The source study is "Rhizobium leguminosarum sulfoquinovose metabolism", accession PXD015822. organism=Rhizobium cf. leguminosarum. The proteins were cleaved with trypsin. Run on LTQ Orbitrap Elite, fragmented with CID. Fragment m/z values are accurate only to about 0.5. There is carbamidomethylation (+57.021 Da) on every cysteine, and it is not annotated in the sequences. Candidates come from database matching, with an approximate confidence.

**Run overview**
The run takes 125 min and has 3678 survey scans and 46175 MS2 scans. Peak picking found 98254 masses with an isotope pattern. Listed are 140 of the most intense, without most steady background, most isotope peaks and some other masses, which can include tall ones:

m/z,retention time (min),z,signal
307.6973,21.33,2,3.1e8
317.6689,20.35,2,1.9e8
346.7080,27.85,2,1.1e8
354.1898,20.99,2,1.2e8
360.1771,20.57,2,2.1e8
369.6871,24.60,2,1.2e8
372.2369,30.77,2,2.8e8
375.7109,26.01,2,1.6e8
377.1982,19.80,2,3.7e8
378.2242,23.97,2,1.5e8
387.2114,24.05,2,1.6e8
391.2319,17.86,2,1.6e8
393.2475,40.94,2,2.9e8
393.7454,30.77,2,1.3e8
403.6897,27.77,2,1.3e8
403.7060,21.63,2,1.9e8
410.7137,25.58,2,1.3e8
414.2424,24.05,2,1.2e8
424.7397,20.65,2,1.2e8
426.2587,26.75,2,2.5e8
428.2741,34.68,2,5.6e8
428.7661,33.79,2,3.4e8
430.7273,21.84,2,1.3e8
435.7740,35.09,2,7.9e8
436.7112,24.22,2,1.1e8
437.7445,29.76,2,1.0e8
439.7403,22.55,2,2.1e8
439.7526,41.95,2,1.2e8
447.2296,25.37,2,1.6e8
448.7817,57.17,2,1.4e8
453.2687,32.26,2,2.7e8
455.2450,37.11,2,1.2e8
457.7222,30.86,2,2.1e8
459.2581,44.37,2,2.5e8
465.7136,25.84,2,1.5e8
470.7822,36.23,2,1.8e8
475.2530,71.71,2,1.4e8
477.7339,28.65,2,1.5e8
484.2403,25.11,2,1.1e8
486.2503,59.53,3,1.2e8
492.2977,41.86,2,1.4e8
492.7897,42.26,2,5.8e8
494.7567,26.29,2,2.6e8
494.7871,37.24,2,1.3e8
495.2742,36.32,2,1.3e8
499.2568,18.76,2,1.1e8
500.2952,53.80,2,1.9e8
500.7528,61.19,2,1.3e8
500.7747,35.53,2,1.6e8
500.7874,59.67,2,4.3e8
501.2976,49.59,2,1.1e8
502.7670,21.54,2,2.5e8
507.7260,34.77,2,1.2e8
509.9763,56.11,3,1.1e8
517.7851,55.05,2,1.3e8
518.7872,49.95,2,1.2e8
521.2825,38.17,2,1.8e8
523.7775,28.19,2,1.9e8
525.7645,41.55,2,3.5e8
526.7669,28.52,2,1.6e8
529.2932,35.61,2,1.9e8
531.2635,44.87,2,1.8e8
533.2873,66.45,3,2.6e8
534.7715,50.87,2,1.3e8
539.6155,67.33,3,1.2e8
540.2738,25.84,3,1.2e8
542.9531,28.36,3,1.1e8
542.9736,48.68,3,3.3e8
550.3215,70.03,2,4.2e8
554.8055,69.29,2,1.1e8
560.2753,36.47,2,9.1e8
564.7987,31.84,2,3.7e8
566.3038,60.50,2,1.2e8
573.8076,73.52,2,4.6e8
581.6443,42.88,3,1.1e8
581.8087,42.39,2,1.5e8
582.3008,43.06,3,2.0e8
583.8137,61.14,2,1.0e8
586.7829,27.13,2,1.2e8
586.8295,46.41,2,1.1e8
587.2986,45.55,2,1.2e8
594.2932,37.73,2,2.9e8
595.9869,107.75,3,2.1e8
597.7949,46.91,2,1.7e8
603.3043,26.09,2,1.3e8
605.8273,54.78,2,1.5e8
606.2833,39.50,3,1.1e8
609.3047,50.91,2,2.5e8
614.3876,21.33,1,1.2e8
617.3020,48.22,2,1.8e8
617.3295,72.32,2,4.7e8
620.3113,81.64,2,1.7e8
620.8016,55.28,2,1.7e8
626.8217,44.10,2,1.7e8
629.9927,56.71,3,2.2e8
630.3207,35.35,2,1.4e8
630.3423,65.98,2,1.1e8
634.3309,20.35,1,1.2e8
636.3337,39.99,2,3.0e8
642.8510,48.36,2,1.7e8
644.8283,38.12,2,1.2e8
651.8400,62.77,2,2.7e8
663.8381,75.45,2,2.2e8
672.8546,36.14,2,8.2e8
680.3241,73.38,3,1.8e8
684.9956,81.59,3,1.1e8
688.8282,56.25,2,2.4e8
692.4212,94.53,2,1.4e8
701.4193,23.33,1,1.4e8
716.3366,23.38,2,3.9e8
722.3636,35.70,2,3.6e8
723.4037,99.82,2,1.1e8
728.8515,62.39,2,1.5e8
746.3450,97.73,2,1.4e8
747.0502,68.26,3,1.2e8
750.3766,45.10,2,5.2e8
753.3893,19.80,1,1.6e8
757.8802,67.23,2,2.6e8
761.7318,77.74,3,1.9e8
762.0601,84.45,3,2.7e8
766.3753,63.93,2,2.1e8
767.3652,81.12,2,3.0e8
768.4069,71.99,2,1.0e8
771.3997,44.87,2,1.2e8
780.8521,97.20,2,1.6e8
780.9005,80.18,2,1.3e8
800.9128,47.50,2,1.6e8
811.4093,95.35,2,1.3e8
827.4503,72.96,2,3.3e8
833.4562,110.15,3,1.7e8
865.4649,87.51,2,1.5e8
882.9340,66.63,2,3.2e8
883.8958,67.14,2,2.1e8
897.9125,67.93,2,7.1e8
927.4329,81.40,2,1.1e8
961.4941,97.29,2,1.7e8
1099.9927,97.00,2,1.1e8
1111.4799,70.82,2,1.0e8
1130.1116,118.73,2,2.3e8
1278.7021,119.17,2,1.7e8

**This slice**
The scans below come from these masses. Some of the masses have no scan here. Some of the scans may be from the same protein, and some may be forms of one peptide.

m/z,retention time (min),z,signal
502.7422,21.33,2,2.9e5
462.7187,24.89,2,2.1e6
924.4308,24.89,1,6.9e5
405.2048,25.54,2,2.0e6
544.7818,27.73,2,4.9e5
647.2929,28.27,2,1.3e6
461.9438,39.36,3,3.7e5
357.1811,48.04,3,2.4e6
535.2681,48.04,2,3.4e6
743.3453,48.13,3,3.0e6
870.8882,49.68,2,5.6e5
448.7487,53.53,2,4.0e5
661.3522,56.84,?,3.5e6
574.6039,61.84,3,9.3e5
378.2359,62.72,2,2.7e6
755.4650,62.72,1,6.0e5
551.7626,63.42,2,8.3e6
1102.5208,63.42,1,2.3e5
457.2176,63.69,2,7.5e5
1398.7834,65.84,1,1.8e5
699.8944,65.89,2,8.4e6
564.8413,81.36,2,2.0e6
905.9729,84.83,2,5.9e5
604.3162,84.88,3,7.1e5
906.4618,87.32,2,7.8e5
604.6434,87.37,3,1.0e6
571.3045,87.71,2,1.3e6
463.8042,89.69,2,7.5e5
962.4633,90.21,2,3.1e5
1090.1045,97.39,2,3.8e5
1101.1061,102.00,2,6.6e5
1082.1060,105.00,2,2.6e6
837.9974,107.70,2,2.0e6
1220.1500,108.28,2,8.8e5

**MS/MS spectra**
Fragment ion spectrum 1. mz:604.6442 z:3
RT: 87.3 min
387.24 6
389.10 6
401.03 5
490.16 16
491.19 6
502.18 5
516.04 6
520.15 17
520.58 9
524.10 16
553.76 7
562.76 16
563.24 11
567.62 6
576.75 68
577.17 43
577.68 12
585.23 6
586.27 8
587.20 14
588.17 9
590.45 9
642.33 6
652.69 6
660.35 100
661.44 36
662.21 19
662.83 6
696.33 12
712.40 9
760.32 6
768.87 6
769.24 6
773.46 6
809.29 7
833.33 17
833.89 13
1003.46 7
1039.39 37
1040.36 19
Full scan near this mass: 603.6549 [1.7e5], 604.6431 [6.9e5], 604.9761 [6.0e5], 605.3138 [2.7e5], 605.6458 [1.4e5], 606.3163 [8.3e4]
Likeliest peptide: HCLLN[Deamidated]GLDDIGLTLEK, fairly high
Fragment ions:
m/z 389.10: y3
m/z 490.16: y4
m/z 660.35: y6
m/z 773.46: y7
m/z 387.24: y7^2
m/z 1003.46: y9
m/z 502.18: y9^2
m/z 587.20: y11^2
m/z 524.10: b4
m/z 696.33: b6
m/z 809.29: b7
m/z 1039.39: b9
m/z 520.15: b9^2
m/z 576.75: b10^2
m/z 712.40: b13^2
m/z 768.87: b14^2
m/z 833.33: b15^2
m/z 585.23: y5-18
m/z 586.27: y5-17
m/z 642.33: y6-18
m/z 491.19: y4 M+1
m/z 661.44: y6 M+1
m/z 1040.36: b9 M+1

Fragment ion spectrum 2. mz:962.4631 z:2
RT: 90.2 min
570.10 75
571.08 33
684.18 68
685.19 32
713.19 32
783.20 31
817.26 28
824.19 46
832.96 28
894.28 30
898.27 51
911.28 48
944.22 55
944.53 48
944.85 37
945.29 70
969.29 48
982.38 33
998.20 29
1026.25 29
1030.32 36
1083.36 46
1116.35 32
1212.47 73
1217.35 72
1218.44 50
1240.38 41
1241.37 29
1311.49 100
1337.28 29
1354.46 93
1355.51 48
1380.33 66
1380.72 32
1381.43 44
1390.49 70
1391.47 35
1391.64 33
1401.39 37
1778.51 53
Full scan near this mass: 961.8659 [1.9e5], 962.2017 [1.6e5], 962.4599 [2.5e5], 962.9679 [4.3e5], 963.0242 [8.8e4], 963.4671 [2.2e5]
Likeliest peptide: MELGLYTFADVNPNPSR, high
Fragment ions:
m/z 570.10: y5
m/z 684.18: y6
m/z 783.20: y7
m/z 898.27: y8
m/z 969.29: y9
m/z 1116.35: y10
m/z 1217.35: y11
m/z 1380.33: y12
m/z 1026.25: b9
m/z 1240.38: b11
m/z 1354.46: b12
m/z 571.08: y5 M+1
m/z 685.19: y6 M+1
m/z 1218.44: y11 M+1
m/z 1241.37: b11 M+1
m/z 1355.51: b12 M+1

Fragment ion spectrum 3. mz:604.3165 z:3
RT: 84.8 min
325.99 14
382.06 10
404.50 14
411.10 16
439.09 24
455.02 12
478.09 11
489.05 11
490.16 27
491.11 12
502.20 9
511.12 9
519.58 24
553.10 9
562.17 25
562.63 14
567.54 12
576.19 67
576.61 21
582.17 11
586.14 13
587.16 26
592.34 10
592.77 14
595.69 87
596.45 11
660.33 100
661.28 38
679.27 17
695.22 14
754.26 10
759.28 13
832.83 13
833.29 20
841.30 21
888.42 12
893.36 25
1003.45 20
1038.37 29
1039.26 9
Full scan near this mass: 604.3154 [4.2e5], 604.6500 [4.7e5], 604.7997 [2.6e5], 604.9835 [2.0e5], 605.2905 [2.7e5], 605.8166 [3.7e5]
Against scan 1, the neutral mass is about 0.98 Da lighter. Shared peaks include scan 1's b15^2, y4, y6, y9, y9^2 and y11^2.
Likeliest peptide: HCLLNGLDDIGLTLEK, high
Fragment ions:
m/z 490.16: y4
m/z 660.33: y6
m/z 888.42: y8
m/z 1003.45: y9
m/z 502.20: y9^2
m/z 587.16: y11^2
m/z 411.10: b3
m/z 695.22: b6
m/z 1038.37: b9
m/z 519.58: b9^2
m/z 576.19: b10^2
m/z 832.83: b15^2
m/z 595.69: b11-18^2
m/z 759.28: b14-18^2
m/z 1039.26: b9 M+1

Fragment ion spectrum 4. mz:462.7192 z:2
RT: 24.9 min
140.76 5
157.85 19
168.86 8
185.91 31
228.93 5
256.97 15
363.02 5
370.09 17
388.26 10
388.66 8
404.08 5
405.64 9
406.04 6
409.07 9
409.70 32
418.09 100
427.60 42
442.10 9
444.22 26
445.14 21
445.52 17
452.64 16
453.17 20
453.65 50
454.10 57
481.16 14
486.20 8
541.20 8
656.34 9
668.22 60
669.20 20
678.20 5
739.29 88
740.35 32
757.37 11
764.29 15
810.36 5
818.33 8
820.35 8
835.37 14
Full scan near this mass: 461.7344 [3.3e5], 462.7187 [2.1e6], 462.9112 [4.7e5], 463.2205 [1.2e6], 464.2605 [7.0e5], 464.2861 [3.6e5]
Likeliest peptide: NAASHPWAA, high
Fragment ions:
m/z 444.22: y4
m/z 668.22: y6
m/z 739.29: y7
m/z 370.09: y7^2
m/z 810.36: y8
m/z 405.64: y8^2
m/z 185.91: b2
m/z 256.97: b3
m/z 481.16: b5
m/z 764.29: b7
m/z 835.37: b8
m/z 418.09: b8^2
m/z 168.86: b2-17
m/z 818.33: b8-17
m/z 228.93: a3
m/z 454.10: precursor-18^2
m/z 669.20: y6 M+1
m/z 740.35: y7 M+1

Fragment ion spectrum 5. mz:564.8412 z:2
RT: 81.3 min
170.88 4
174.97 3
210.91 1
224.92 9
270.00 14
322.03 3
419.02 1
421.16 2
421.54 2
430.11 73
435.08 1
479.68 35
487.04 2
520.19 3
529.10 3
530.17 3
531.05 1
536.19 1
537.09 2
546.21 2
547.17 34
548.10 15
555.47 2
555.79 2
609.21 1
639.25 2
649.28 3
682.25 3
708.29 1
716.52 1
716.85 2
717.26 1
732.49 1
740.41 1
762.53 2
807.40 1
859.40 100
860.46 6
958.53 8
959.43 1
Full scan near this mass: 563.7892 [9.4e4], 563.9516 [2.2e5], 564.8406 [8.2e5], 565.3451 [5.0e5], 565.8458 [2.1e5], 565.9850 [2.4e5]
Likeliest peptide: VAVPIEVVFR, high
Fragment ions:
m/z 174.97: y1
m/z 322.03: y2
m/z 421.16: y3
m/z 520.19: y4
m/z 649.28: y5
m/z 859.40: y7
m/z 430.11: y7^2
m/z 958.53: y8
m/z 479.68: y8^2
m/z 170.88: b2
m/z 270.00: b3
m/z 609.21: b6
m/z 708.29: b7
m/z 807.40: b8
m/z 555.79: precursor-18^2
m/z 860.46: y7 M+1
m/z 959.43: y8 M+1

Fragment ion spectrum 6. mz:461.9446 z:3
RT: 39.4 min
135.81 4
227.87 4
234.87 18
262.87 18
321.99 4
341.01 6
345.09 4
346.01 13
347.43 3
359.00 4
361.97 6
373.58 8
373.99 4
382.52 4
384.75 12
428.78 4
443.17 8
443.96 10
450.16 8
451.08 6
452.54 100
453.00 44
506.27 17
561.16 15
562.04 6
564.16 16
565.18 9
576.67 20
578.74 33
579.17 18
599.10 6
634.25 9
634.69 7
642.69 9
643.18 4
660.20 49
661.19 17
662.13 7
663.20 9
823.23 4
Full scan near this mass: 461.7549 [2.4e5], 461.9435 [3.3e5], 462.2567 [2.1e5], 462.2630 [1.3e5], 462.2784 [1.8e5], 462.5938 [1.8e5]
Likeliest peptide: not identified

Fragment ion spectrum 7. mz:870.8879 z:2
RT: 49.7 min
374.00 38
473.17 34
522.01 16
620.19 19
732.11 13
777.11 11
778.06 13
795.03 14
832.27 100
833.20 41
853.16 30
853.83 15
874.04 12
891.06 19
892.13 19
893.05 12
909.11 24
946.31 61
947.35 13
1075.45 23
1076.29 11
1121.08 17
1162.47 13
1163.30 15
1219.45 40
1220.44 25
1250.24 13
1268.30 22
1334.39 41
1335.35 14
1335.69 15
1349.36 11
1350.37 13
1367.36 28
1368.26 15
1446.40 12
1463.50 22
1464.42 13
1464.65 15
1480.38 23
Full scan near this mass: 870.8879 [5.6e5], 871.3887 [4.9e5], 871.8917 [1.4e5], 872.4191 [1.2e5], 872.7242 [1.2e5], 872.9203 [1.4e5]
Likeliest peptide: YNEDGSENPDFVLNK, high
Fragment ions:
m/z 374.00: y3
m/z 473.17: y4
m/z 620.19: y5
m/z 832.27: y7
m/z 946.31: y8
m/z 1075.45: y9
m/z 1162.47: y10
m/z 1219.45: y11
m/z 1334.39: y12
m/z 1463.50: y13
m/z 732.11: y13^2
m/z 522.01: b4
m/z 795.03: b7
m/z 909.11: b8
m/z 1268.30: b11
m/z 1367.36: b12
m/z 1480.38: b13
m/z 1446.40: y13-17
m/z 777.11: b7-18
m/z 778.06: b7-17
m/z 891.06: b8-18
m/z 892.13: b8-17
m/z 1250.24: b11-18
m/z 1349.36: b12-18
m/z 1350.37: b12-17
m/z 833.20: y7 M+1
m/z 893.05: b8-17 M+1
m/z 947.35: y8 M+1
m/z 1076.29: y9 M+1
m/z 1220.44: y11 M+1
m/z 1335.35: y12 M+1
m/z 1368.26: b12 M+1
m/z 1464.42: y13 M+1

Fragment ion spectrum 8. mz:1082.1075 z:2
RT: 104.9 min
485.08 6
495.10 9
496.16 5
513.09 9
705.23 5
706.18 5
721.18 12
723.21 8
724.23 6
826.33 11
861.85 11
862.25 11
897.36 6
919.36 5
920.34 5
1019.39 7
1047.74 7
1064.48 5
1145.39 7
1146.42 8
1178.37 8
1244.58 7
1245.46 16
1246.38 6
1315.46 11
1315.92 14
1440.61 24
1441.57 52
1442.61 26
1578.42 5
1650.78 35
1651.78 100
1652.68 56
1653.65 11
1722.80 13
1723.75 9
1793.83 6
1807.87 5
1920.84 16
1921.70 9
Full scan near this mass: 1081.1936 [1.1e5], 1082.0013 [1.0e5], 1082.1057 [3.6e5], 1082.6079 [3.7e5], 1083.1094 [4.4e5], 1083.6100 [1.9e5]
Likeliest peptide: LTGVAAPLPVVNVDTDMIIPK, fairly high
Fragment ions:
m/z 1145.39: y10
m/z 1244.58: y11
m/z 1440.61: y13
m/z 721.18: y13^2
m/z 1650.78: y15
m/z 826.33: y15^2
m/z 861.85: y16^2
m/z 897.36: y17^2
m/z 513.09: b6
m/z 723.21: b8
m/z 919.36: b10
m/z 495.10: b6-18
m/z 705.23: b8-18
m/z 706.18: b8-17
m/z 485.08: a6

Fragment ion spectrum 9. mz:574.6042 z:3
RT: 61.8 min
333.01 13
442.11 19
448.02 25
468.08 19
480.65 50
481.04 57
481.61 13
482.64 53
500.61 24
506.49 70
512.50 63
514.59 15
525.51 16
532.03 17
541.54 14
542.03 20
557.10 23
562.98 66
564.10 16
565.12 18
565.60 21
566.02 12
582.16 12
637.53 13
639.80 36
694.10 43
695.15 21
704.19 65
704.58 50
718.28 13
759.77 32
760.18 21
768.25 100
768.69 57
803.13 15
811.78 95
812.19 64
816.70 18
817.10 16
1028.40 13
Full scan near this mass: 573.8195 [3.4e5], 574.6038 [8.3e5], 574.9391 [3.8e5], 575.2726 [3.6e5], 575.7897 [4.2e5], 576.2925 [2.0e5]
Likeliest peptide: VSQEDLDKLMDDASR, high
Fragment ions:
m/z 333.01: y3
m/z 448.02: y4
m/z 562.98: y5
m/z 694.10: y6
m/z 468.08: y8^2
m/z 525.51: y9^2
m/z 582.16: y10^2
m/z 639.80: y11^2
m/z 704.19: y12^2
m/z 768.25: y13^2
m/z 512.50: y13^3
m/z 811.78: y14^2
m/z 541.54: y14^3
m/z 1028.40: b9
m/z 514.59: b9^2
m/z 637.53: b11^2
m/z 542.03: b5-17
m/z 564.10: y5 M+1

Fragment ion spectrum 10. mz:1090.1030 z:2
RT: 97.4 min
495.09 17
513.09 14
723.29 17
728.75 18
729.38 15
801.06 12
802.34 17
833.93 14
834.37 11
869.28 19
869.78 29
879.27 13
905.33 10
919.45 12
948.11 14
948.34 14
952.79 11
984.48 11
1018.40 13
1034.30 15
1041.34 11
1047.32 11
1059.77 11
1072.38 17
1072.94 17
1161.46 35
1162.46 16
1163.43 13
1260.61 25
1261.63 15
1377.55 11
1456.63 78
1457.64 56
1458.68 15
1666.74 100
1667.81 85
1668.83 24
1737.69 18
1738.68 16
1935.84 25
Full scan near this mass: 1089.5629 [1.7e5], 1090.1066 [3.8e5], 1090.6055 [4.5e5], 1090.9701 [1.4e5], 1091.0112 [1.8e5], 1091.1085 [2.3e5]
Compared with scan 8, the neutral mass is about 15.99 Da heavier. Shared peaks include scan 8's b6, b8 and b10. Shifted by that mass, divided by the ion's charge: scan 8's y10 to 1161.46, y11 to 1260.61, y13 to 1456.63, y13^2 to 728.75, y15 to 1666.74.
Likeliest peptide: LTGVAAPLPVVNVDTDM[Oxidation]IIPK, high
Fragment ions:
m/z 948.11: y8
m/z 1047.32: y9
m/z 1161.46: y10
m/z 1260.61: y11
m/z 1456.63: y13
m/z 728.75: y13^2
m/z 1666.74: y15
m/z 833.93: y15^2
m/z 1737.69: y16
m/z 869.78: y16^2
m/z 905.33: y17^2
m/z 513.09: b6
m/z 723.29: b8
m/z 919.45: b10
m/z 1018.40: b11
m/z 1935.84: b19
m/z 495.09: b6-18
m/z 802.34: b9-18
m/z 1162.46: y10 M+1
m/z 1261.63: y11 M+1
m/z 1457.64: y13 M+1
m/z 1667.81: y15 M+1
m/z 1738.68: y16 M+1

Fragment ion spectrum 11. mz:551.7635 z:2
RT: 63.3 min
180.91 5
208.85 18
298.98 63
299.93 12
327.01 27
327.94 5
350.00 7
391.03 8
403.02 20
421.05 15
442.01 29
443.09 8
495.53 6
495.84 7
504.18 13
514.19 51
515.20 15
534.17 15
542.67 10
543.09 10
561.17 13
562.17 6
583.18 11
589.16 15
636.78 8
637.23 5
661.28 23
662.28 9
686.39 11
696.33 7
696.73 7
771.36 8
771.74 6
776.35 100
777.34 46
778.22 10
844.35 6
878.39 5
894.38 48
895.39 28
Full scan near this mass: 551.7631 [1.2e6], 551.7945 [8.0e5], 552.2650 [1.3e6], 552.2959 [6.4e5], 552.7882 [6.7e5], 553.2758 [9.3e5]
Likeliest peptide: YYDFPELR, high
Fragment ions:
m/z 514.19: y4
m/z 661.28: y5
m/z 776.35: y6
m/z 327.01: b2
m/z 442.01: b3
m/z 589.16: b4
m/z 298.98: a2
m/z 561.17: a4
m/z 542.67: precursor-18^2
m/z 443.09: b3 M+1
m/z 515.20: y4 M+1
m/z 662.28: y5 M+1
m/z 777.34: y6 M+1

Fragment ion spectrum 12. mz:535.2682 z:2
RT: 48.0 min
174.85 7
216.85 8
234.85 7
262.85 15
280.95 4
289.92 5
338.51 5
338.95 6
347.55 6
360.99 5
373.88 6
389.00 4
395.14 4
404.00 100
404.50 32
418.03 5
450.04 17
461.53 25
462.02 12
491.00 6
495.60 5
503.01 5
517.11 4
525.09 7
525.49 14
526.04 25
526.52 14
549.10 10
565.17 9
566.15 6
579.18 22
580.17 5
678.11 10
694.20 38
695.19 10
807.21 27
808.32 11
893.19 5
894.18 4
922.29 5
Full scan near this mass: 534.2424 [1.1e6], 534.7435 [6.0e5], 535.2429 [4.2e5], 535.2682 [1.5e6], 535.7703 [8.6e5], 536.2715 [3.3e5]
Likeliest peptide: FDLDEFKR, high
Fragment ions:
m/z 174.85: y1
m/z 450.04: y3
m/z 579.18: y4
m/z 289.92: y4^2
m/z 694.20: y5
m/z 347.55: y5^2
m/z 807.21: y6
m/z 404.00: y6^2
m/z 922.29: y7
m/z 461.53: y7^2
m/z 262.85: b2
m/z 491.00: b4
m/z 338.51: y5-18^2
m/z 234.85: a2
m/z 526.04: precursor-18^2
m/z 580.17: y4 M+1
m/z 695.19: y5 M+1
m/z 808.32: y6 M+1

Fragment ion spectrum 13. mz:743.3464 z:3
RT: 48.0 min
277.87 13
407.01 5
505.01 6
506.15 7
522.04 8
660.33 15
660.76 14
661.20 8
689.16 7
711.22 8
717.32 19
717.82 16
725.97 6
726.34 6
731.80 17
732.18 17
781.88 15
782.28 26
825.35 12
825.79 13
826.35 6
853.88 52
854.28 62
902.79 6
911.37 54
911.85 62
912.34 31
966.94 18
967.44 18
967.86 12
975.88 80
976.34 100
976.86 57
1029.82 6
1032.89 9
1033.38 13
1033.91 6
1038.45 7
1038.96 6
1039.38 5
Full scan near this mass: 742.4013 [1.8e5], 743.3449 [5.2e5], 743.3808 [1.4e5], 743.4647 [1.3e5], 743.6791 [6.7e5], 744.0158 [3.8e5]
Likeliest peptide: YNEDGSENPDFVLNKPAYR, high
Fragment ions:
m/z 506.15: y4
m/z 660.33: y11^2
m/z 717.32: y12^2
m/z 782.28: y13^2
m/z 825.79: y14^2
m/z 854.28: y15^2
m/z 911.85: y16^2
m/z 976.34: y17^2
m/z 1033.38: y18^2
m/z 689.16: y18^3
m/z 277.87: b2
m/z 407.01: b3
m/z 522.04: b4
m/z 966.94: y17-18^2
m/z 505.01: b4-17
m/z 731.80: b13-18^2

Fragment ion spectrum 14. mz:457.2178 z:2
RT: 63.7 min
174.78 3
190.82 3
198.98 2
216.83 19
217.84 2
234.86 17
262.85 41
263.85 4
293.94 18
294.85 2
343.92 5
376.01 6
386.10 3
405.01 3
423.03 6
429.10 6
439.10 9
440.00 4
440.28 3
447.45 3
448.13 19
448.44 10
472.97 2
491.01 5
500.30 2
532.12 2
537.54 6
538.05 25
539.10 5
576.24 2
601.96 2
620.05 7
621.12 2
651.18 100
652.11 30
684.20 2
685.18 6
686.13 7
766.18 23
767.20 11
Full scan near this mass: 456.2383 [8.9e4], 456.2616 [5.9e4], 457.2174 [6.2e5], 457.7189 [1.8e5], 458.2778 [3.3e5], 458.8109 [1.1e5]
Compared with scan 12, the neutral mass is about 156.10 Da lighter. Shared peaks include that scan's b2 and b4. Moved by the same mass: that scan's y3 to 293.94 (y2 here), y4 to 423.03 (y3 here), y5 to 538.05 (y4 here), y6 to 651.18 (y5 here), y7 to 766.18 (y6 here).
Likeliest peptide: FDLDEFK, high
Fragment ions:
m/z 293.94: y2
m/z 423.03: y3
m/z 538.05: y4
m/z 651.18: y5
m/z 766.18: y6
m/z 262.85: b2
m/z 376.01: b3
m/z 491.01: b4
m/z 620.05: b5
m/z 405.01: y3-18
m/z 472.97: b4-18
m/z 234.86: a2
m/z 448.13: precursor-18^2
m/z 539.10: y4 M+1
m/z 621.12: b5 M+1
m/z 652.11: y5 M+1

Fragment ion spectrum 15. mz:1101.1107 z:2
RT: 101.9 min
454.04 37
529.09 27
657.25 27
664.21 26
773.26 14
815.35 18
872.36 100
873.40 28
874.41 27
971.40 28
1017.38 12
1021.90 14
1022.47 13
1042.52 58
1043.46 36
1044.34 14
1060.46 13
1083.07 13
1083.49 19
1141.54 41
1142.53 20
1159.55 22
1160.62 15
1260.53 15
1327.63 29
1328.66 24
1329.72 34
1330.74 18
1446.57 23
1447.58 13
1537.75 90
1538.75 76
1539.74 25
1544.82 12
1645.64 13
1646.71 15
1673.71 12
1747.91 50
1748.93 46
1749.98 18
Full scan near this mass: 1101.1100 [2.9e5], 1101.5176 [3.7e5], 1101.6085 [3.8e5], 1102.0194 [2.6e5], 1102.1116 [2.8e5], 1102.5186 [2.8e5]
Likeliest peptide: PLQDPLPLWVAVGGTPQSVAR, fairly high
Fragment ions:
m/z 657.25: y6
m/z 815.35: y8
m/z 872.36: y9
m/z 971.40: y10
m/z 1042.52: y11
m/z 1141.54: y12
m/z 1327.63: y13
m/z 1537.75: y15
m/z 1747.91: y17
m/z 454.04: b4
m/z 664.21: b6
m/z 1060.46: b9
m/z 1159.55: b10
m/z 1329.72: b12
m/z 1544.82: b15
m/z 873.40: y9 M+1
m/z 1043.46: y11 M+1
m/z 1160.62: b10 M+1
m/z 1328.66: y13 M+1
m/z 1330.74: b12 M+1
m/z 1538.75: y15 M+1
m/z 1748.93: y17 M+1

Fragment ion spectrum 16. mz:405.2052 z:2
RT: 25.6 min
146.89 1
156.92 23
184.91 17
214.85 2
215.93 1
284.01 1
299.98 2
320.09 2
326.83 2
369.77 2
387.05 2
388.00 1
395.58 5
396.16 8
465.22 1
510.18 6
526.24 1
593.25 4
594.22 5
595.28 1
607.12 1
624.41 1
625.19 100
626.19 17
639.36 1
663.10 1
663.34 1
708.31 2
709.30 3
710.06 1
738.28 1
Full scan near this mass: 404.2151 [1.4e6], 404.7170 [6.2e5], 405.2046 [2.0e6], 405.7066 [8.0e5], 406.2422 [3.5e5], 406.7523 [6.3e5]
Likeliest peptide: AIDSFEK, high
Fragment ions:
m/z 510.18: y4
m/z 625.19: y5
m/z 184.91: b2
m/z 299.98: b3
m/z 387.05: b4
m/z 156.92: a2
m/z 396.16: precursor-18^2
m/z 626.19: y5 M+1

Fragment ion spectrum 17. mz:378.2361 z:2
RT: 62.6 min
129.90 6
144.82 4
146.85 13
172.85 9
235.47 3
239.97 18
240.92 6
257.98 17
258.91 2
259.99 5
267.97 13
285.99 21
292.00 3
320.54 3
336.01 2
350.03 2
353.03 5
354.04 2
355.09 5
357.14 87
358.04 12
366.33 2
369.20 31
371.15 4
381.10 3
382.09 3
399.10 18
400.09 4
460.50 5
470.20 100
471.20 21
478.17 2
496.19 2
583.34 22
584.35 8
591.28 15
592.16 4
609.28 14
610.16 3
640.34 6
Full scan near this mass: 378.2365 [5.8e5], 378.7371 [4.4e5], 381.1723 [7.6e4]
Likeliest peptide: N[Deamidated]GILPIK, high
Fragment ions:
m/z 146.85: y1
m/z 259.99: y2
m/z 357.14: y3
m/z 470.20: y4
m/z 583.34: y5
m/z 640.34: y6
m/z 172.85: b2
m/z 285.99: b3
m/z 399.10: b4
m/z 496.19: b5
m/z 609.28: b6
m/z 129.90: y1-17
m/z 267.97: b3-18
m/z 381.10: b4-18
m/z 478.17: b5-18
m/z 591.28: b6-18
m/z 257.98: a3
m/z 371.15: a4
m/z 369.20: precursor-18^2
m/z 358.04: y3 M+1
m/z 400.09: b4 M+1
m/z 471.20: y4 M+1
m/z 584.35: y5 M+1
m/z 610.16: b6 M+1

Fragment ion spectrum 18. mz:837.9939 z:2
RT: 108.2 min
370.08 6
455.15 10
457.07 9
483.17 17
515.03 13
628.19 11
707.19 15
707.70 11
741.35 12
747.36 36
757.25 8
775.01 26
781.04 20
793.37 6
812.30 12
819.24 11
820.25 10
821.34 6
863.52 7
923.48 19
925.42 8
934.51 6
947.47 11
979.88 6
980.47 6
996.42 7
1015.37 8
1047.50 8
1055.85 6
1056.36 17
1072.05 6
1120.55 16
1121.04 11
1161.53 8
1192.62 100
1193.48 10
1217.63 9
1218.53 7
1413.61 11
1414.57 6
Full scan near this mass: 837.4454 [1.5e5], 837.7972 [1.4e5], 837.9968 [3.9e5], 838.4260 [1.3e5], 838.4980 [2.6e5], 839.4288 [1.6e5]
Likeliest peptide: AGALGLPVALAIIGGEPR, high
Fragment ions:
m/z 515.03: y5
m/z 628.19: y6
m/z 741.35: y7
m/z 812.30: y8
m/z 925.42: y9
m/z 996.42: y10
m/z 1192.62: y12
m/z 370.08: b5
m/z 483.17: b6
m/z 863.52: b10
m/z 934.51: b11
m/z 1047.50: b12
m/z 1217.63: b14
m/z 793.37: y17-18^2
m/z 455.15: a6
m/z 1193.48: y12 M+1
m/z 1218.53: b14 M+1

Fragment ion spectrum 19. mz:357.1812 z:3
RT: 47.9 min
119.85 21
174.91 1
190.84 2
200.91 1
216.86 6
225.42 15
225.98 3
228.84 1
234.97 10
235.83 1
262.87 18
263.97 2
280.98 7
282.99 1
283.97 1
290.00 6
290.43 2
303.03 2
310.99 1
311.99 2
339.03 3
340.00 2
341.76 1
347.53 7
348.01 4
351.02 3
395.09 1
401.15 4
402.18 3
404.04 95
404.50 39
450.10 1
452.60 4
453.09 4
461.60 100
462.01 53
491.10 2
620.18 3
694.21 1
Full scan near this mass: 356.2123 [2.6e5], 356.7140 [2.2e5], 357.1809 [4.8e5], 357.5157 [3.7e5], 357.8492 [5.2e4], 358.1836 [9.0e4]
The same neutral mass as scan 12, at another charge and at about the same time. Recurring here: scan 12's b2, b4, y4^2, y5^2, y6^2 and y7^2.
Likeliest peptide: FDLDEFKR, high
Fragment ions:
m/z 225.42: y3^2
m/z 290.00: y4^2
m/z 347.53: y5^2
m/z 404.04: y6^2
m/z 461.60: y7^2
m/z 262.87: b2
m/z 491.10: b4
m/z 620.18: b5
m/z 452.60: y7-18^2
m/z 234.97: a2
m/z 119.85: imm(F)

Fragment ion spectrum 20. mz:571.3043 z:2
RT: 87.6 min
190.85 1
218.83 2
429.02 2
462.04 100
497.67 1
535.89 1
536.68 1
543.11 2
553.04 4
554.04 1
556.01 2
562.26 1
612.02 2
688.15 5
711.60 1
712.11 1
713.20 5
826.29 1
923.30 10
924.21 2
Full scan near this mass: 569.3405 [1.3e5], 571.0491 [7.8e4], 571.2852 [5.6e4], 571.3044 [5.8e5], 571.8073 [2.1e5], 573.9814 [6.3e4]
Likeliest peptide: FAPLFDLYR, high
Fragment ions:
m/z 713.20: y5
m/z 923.30: y7
m/z 462.04: y7^2
m/z 218.83: b2
m/z 429.02: b4
m/z 924.21: y7 M+1

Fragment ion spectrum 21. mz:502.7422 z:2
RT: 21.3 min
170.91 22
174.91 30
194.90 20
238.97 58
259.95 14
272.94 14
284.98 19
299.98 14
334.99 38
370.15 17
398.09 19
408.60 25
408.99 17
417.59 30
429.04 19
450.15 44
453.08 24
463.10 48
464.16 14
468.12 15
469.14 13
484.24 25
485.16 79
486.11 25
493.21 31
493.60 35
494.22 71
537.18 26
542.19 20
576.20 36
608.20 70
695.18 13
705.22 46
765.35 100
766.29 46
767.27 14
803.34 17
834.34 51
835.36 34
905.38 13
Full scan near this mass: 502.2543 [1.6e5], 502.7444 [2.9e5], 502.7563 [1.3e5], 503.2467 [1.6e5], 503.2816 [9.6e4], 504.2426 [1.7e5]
Likeliest peptide: VAEELQCR, high
Fragment ions:
m/z 174.91: y1
m/z 334.99: y2
m/z 463.10: y3
m/z 576.20: y4
m/z 705.22: y5
m/z 834.34: y6
m/z 417.59: y6^2
m/z 905.38: y7
m/z 453.08: y7^2
m/z 170.91: b2
m/z 299.98: b3
m/z 429.04: b4
m/z 542.19: b5
m/z 408.60: y6-18^2
m/z 493.60: precursor-18^2
m/z 464.16: y3 M+1
m/z 835.36: y6 M+1

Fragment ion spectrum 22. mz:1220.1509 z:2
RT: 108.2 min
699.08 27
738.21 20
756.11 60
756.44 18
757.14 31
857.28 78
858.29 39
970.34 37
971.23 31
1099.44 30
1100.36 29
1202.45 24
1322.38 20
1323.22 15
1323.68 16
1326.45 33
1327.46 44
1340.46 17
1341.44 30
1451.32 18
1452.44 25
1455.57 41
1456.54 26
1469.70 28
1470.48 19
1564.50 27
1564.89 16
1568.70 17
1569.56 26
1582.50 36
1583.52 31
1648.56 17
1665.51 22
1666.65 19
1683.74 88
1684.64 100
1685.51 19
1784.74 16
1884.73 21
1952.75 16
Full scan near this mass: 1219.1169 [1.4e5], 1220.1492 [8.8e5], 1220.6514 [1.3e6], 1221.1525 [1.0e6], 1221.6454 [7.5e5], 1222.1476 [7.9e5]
Likeliest peptide: GSNAILTVDLENLEITGPDGGLIK, low; or GSNAVLTIDLENLEITGPDGGLIK, low
Fragment ions, taking the likeliest candidate:
m/z 699.08: y7
m/z 857.28: y9
m/z 970.34: y10
m/z 1099.44: y11
m/z 1326.45: y13
m/z 1455.57: y14
m/z 1568.70: y15
m/z 1683.74: y16
m/z 1340.46: b13
m/z 1469.70: b14
m/z 1582.50: b15
m/z 1952.75: b19
m/z 1322.38: b13-18
m/z 1452.44: b14-17
m/z 1564.50: b15-18
m/z 738.21: b8-18 or y8-18
m/z 756.11: y8 or b8
m/z 1665.51: b16-18 or y16-18
m/z 858.29: y9 M+1
m/z 1323.22: b13-18 M+1
m/z 1456.54: y14 M+1
m/z 1583.52: b15 M+1
m/z 1684.64: y16 M+1

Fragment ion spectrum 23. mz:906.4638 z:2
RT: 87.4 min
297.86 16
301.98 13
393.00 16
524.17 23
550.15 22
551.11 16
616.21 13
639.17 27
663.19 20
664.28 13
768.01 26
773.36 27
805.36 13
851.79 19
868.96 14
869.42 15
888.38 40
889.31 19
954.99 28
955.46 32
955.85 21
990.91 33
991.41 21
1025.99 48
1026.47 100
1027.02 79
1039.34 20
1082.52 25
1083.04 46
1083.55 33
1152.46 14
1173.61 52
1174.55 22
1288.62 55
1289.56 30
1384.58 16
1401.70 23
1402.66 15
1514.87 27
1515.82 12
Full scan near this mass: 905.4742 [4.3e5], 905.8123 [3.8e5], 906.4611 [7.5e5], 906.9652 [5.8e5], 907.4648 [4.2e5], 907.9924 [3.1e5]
Same neutral mass as scan 1, at another charge and at about the same time. Shared peaks include that scan's b4, b9 and y7.
Likeliest peptide: HCLLN[Deamidated]GLDDIGLTLEK, fairly high
Fragment ions:
m/z 773.36: y7
m/z 888.38: y8
m/z 1173.61: y11
m/z 1288.62: y12
m/z 1401.70: y13
m/z 1514.87: y14
m/z 524.17: b4
m/z 639.17: b5
m/z 1039.34: b9
m/z 1152.46: b10
m/z 1384.58: y13-17
m/z 393.00: b3-18
m/z 889.31: y8 M+1
m/z 1174.55: y11 M+1
m/z 1289.56: y12 M+1
m/z 1402.66: y13 M+1
m/z 1515.82: y14 M+1

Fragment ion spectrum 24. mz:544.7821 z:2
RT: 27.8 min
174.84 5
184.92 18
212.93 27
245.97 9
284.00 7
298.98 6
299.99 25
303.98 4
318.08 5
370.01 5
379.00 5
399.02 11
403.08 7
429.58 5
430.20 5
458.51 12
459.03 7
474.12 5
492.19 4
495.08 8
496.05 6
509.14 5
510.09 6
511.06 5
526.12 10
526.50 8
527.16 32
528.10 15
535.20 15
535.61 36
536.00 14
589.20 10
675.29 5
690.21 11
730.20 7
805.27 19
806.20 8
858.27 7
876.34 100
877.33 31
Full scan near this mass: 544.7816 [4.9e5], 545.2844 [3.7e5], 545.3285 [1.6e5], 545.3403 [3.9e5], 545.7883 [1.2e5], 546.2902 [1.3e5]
Likeliest peptide: VLADTDGIER, high
Fragment ions:
m/z 303.98: y2
m/z 474.12: y4
m/z 589.20: y5
m/z 690.21: y6
m/z 805.27: y7
m/z 403.08: y7^2
m/z 876.34: y8
m/z 495.08: y9^2
m/z 212.93: b2
m/z 284.00: b3
m/z 399.02: b4
m/z 858.27: y8-18
m/z 429.58: y8-18^2
m/z 184.92: a2
m/z 535.61: precursor-18^2
m/z 806.20: y7 M+1
m/z 877.33: y8 M+1

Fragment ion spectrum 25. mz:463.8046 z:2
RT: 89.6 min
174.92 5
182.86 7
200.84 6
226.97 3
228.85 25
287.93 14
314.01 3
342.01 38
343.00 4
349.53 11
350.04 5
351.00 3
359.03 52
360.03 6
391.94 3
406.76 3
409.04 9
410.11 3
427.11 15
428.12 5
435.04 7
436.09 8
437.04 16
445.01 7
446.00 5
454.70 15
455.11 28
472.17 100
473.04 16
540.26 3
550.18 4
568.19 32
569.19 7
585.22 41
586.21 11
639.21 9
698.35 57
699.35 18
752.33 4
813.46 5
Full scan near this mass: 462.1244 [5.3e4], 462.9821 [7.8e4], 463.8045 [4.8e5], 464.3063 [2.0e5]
Likeliest peptide: LDLLLALR, high
Fragment ions:
m/z 174.92: y1
m/z 287.93: y2
m/z 359.03: y3
m/z 472.17: y4
m/z 585.22: y5
m/z 698.35: y6
m/z 349.53: y6^2
m/z 813.46: y7
m/z 228.85: b2
m/z 342.01: b3
m/z 568.19: b5
m/z 639.21: b6
m/z 752.33: b7
m/z 437.04: b4-18
m/z 550.18: b5-18
m/z 314.01: a3
m/z 427.11: a4
m/z 540.26: a5
m/z 454.70: precursor-18^2
m/z 360.03: y3 M+1
m/z 473.04: y4 M+1
m/z 569.19: b5 M+1
m/z 586.21: y5 M+1
m/z 699.35: y6 M+1

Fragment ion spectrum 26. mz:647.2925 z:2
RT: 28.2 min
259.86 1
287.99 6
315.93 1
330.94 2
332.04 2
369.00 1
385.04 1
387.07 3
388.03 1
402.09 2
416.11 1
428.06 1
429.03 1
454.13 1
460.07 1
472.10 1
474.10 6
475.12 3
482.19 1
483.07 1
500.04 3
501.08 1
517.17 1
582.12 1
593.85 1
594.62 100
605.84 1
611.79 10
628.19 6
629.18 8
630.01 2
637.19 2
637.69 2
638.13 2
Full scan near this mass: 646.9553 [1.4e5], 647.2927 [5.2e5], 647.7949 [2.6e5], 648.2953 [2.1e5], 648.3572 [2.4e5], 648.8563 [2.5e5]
Likeliest peptide: unknown

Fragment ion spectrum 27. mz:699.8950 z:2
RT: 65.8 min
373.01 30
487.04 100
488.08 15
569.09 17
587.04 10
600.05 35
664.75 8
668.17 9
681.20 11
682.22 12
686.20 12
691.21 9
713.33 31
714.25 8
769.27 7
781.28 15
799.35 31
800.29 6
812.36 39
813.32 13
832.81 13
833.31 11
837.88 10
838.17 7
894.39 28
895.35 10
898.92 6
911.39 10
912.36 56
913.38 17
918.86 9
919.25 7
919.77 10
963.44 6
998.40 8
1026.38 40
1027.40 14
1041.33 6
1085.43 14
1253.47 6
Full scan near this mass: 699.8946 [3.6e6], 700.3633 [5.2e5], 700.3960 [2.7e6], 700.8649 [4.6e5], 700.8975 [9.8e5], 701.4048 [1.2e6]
Likeliest peptide: AEISSVVLLNPEK, high
Fragment ions:
m/z 373.01: y3
m/z 487.04: y4
m/z 600.05: y5
m/z 713.33: y6
m/z 812.36: y7
m/z 911.39: y8
m/z 998.40: y9
m/z 1085.43: y10
m/z 664.75: y12^2
m/z 488.08: b5
m/z 587.04: b6
m/z 686.20: b7
m/z 799.35: b8
m/z 912.36: b9
m/z 1026.38: b10
m/z 569.09: b6-18
m/z 668.17: b7-18
m/z 781.28: b8-18
m/z 894.39: b9-18 or y8-17
m/z 714.25: y6 M+1
m/z 800.29: b8 M+1
m/z 813.32: y7 M+1
m/z 913.38: b9 M+1
m/z 1027.40: b10 M+1

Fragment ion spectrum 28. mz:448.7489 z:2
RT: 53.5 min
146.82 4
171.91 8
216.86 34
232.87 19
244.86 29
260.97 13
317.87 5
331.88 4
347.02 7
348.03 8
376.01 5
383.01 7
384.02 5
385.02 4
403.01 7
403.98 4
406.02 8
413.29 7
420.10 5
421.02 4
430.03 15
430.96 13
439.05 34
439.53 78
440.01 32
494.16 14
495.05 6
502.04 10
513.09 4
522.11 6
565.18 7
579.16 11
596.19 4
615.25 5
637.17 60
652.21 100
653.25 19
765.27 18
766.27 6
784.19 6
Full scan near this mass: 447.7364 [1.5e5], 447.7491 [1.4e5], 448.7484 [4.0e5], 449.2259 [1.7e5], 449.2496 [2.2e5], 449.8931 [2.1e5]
Likeliest peptide: MLSASFLK, fairly high
Fragment ions:
m/z 494.16: y4
m/z 565.18: y5
m/z 652.21: y6
m/z 765.27: y7
m/z 244.86: b2
m/z 331.88: b3
m/z 403.01: b4
m/z 637.17: b6
m/z 216.86: a2
m/z 439.53: precursor-18^2
m/z 495.05: y4 M+1
m/z 653.25: y6 M+1
m/z 766.27: y7 M+1

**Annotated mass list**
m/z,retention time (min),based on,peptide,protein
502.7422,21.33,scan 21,VAEELQCR,diguanylate cyclase (A0A1B1C8E2)
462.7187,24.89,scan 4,NAASHPWAA,leuD
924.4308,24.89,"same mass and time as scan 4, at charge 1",NAASHPWAA,leuD
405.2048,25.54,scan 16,AIDSFEK,leuD
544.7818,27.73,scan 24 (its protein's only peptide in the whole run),VLADTDGIER,16S rRNA (Cytosine967-C5)-methyltransferase (A0A7Z0IYN0) (rests on one peptide)
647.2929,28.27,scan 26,no label,-
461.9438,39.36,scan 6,no label,-
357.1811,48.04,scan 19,FDLDEFKR,leuD
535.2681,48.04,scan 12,FDLDEFKR,leuD
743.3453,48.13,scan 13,YNEDGSENPDFVLNKPAYR,leuD
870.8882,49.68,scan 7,YNEDGSENPDFVLNK,leuD
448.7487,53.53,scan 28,MLSASFLK,diguanylate cyclase (A0A1B1C8E2)
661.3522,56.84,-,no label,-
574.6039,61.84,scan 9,VSQEDLDKLMDDASR,leuD
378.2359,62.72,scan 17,N[Deamidated]GILPIK,leuD
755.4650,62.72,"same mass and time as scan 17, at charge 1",N[Deamidated]GILPIK,leuD
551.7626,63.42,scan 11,YYDFPELR,Lipoprotein (A0A2K9Z4G8)
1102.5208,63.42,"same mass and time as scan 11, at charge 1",YYDFPELR,Lipoprotein (A0A2K9Z4G8)
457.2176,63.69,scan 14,FDLDEFK,leuD
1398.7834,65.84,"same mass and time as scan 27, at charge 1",AEISSVVLLNPEK,Lipoprotein (A0A2K9Z4G8)
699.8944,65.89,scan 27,AEISSVVLLNPEK,Lipoprotein (A0A2K9Z4G8)
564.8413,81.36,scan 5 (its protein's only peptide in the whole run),VAVPIEVVFR,MFS transporter (A0A154I9P3) (rests on one peptide)
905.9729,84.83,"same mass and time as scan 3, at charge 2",HCLLNGLDDIGLTLEK,leuD
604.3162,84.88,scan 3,HCLLNGLDDIGLTLEK,leuD
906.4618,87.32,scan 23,HCLLN[Deamidated]GLDDIGLTLEK,leuD
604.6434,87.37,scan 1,HCLLN[Deamidated]GLDDIGLTLEK,leuD
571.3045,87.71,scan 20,FAPLFDLYR,Luciferase (A0A2K9Z6B7)
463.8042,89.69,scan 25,LDLLLALR,Luciferase (A0A2K9Z6B7)
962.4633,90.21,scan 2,MELGLYTFADVNPNPSR,Luciferase (A0A2K9Z6B7)
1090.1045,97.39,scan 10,LTGVAAPLPVVNVDTDM[Oxidation]IIPK,leuD
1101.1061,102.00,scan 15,PLQDPLPLWVAVGGTPQSVAR,Luciferase (A0A2K9Z6B7)
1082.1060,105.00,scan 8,LTGVAAPLPVVNVDTDMIIPK,leuD
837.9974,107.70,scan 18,AGALGLPVALAIIGGEPR,Luciferase (A0A2K9Z6B7)
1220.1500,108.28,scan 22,GSNAILTVDLENLEITGPDGGLIK (only a guess),"leuD, if the peptide is right"

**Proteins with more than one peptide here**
- Scans 1, 3, 4, 7, 8, 9, 10, 12, 13, 14, 16, 17, 19 and 23: 10 peptides of 3-isopropylmalate dehydratase small subunit (leuD, A0A1S9GVR8, Rhizobium laguerreae). These scans cover residues 7-27, 48-66, 114-135, 160-183, 186-192 and 194-202 of its 202 residues. Scan 22 may belong here too.
- Scans 2, 15, 18, 20 and 25: 5 peptides of Luciferase (CUJ84_Chr003458, A0A2K9Z6B7, Rhizobium leguminosarum). These scans cover residues 35-51, 171-178, 202-240 and 242-250 of its 387 residues.
- Scans 11 and 27: 2 peptides of Lipoprotein (CUJ84_Chr002788, A0A2K9Z4G8, Rhizobium leguminosarum). These scans cover residues 56-68 and 114-121 of its 125 residues.
- Scans 21 and 28: 2 peptides of diguanylate cyclase (BA011_10200, A0A1B1C8E2, Rhizobium leguminosarum). These scans cover residues 229-236 and 248-255 of its 443 residues.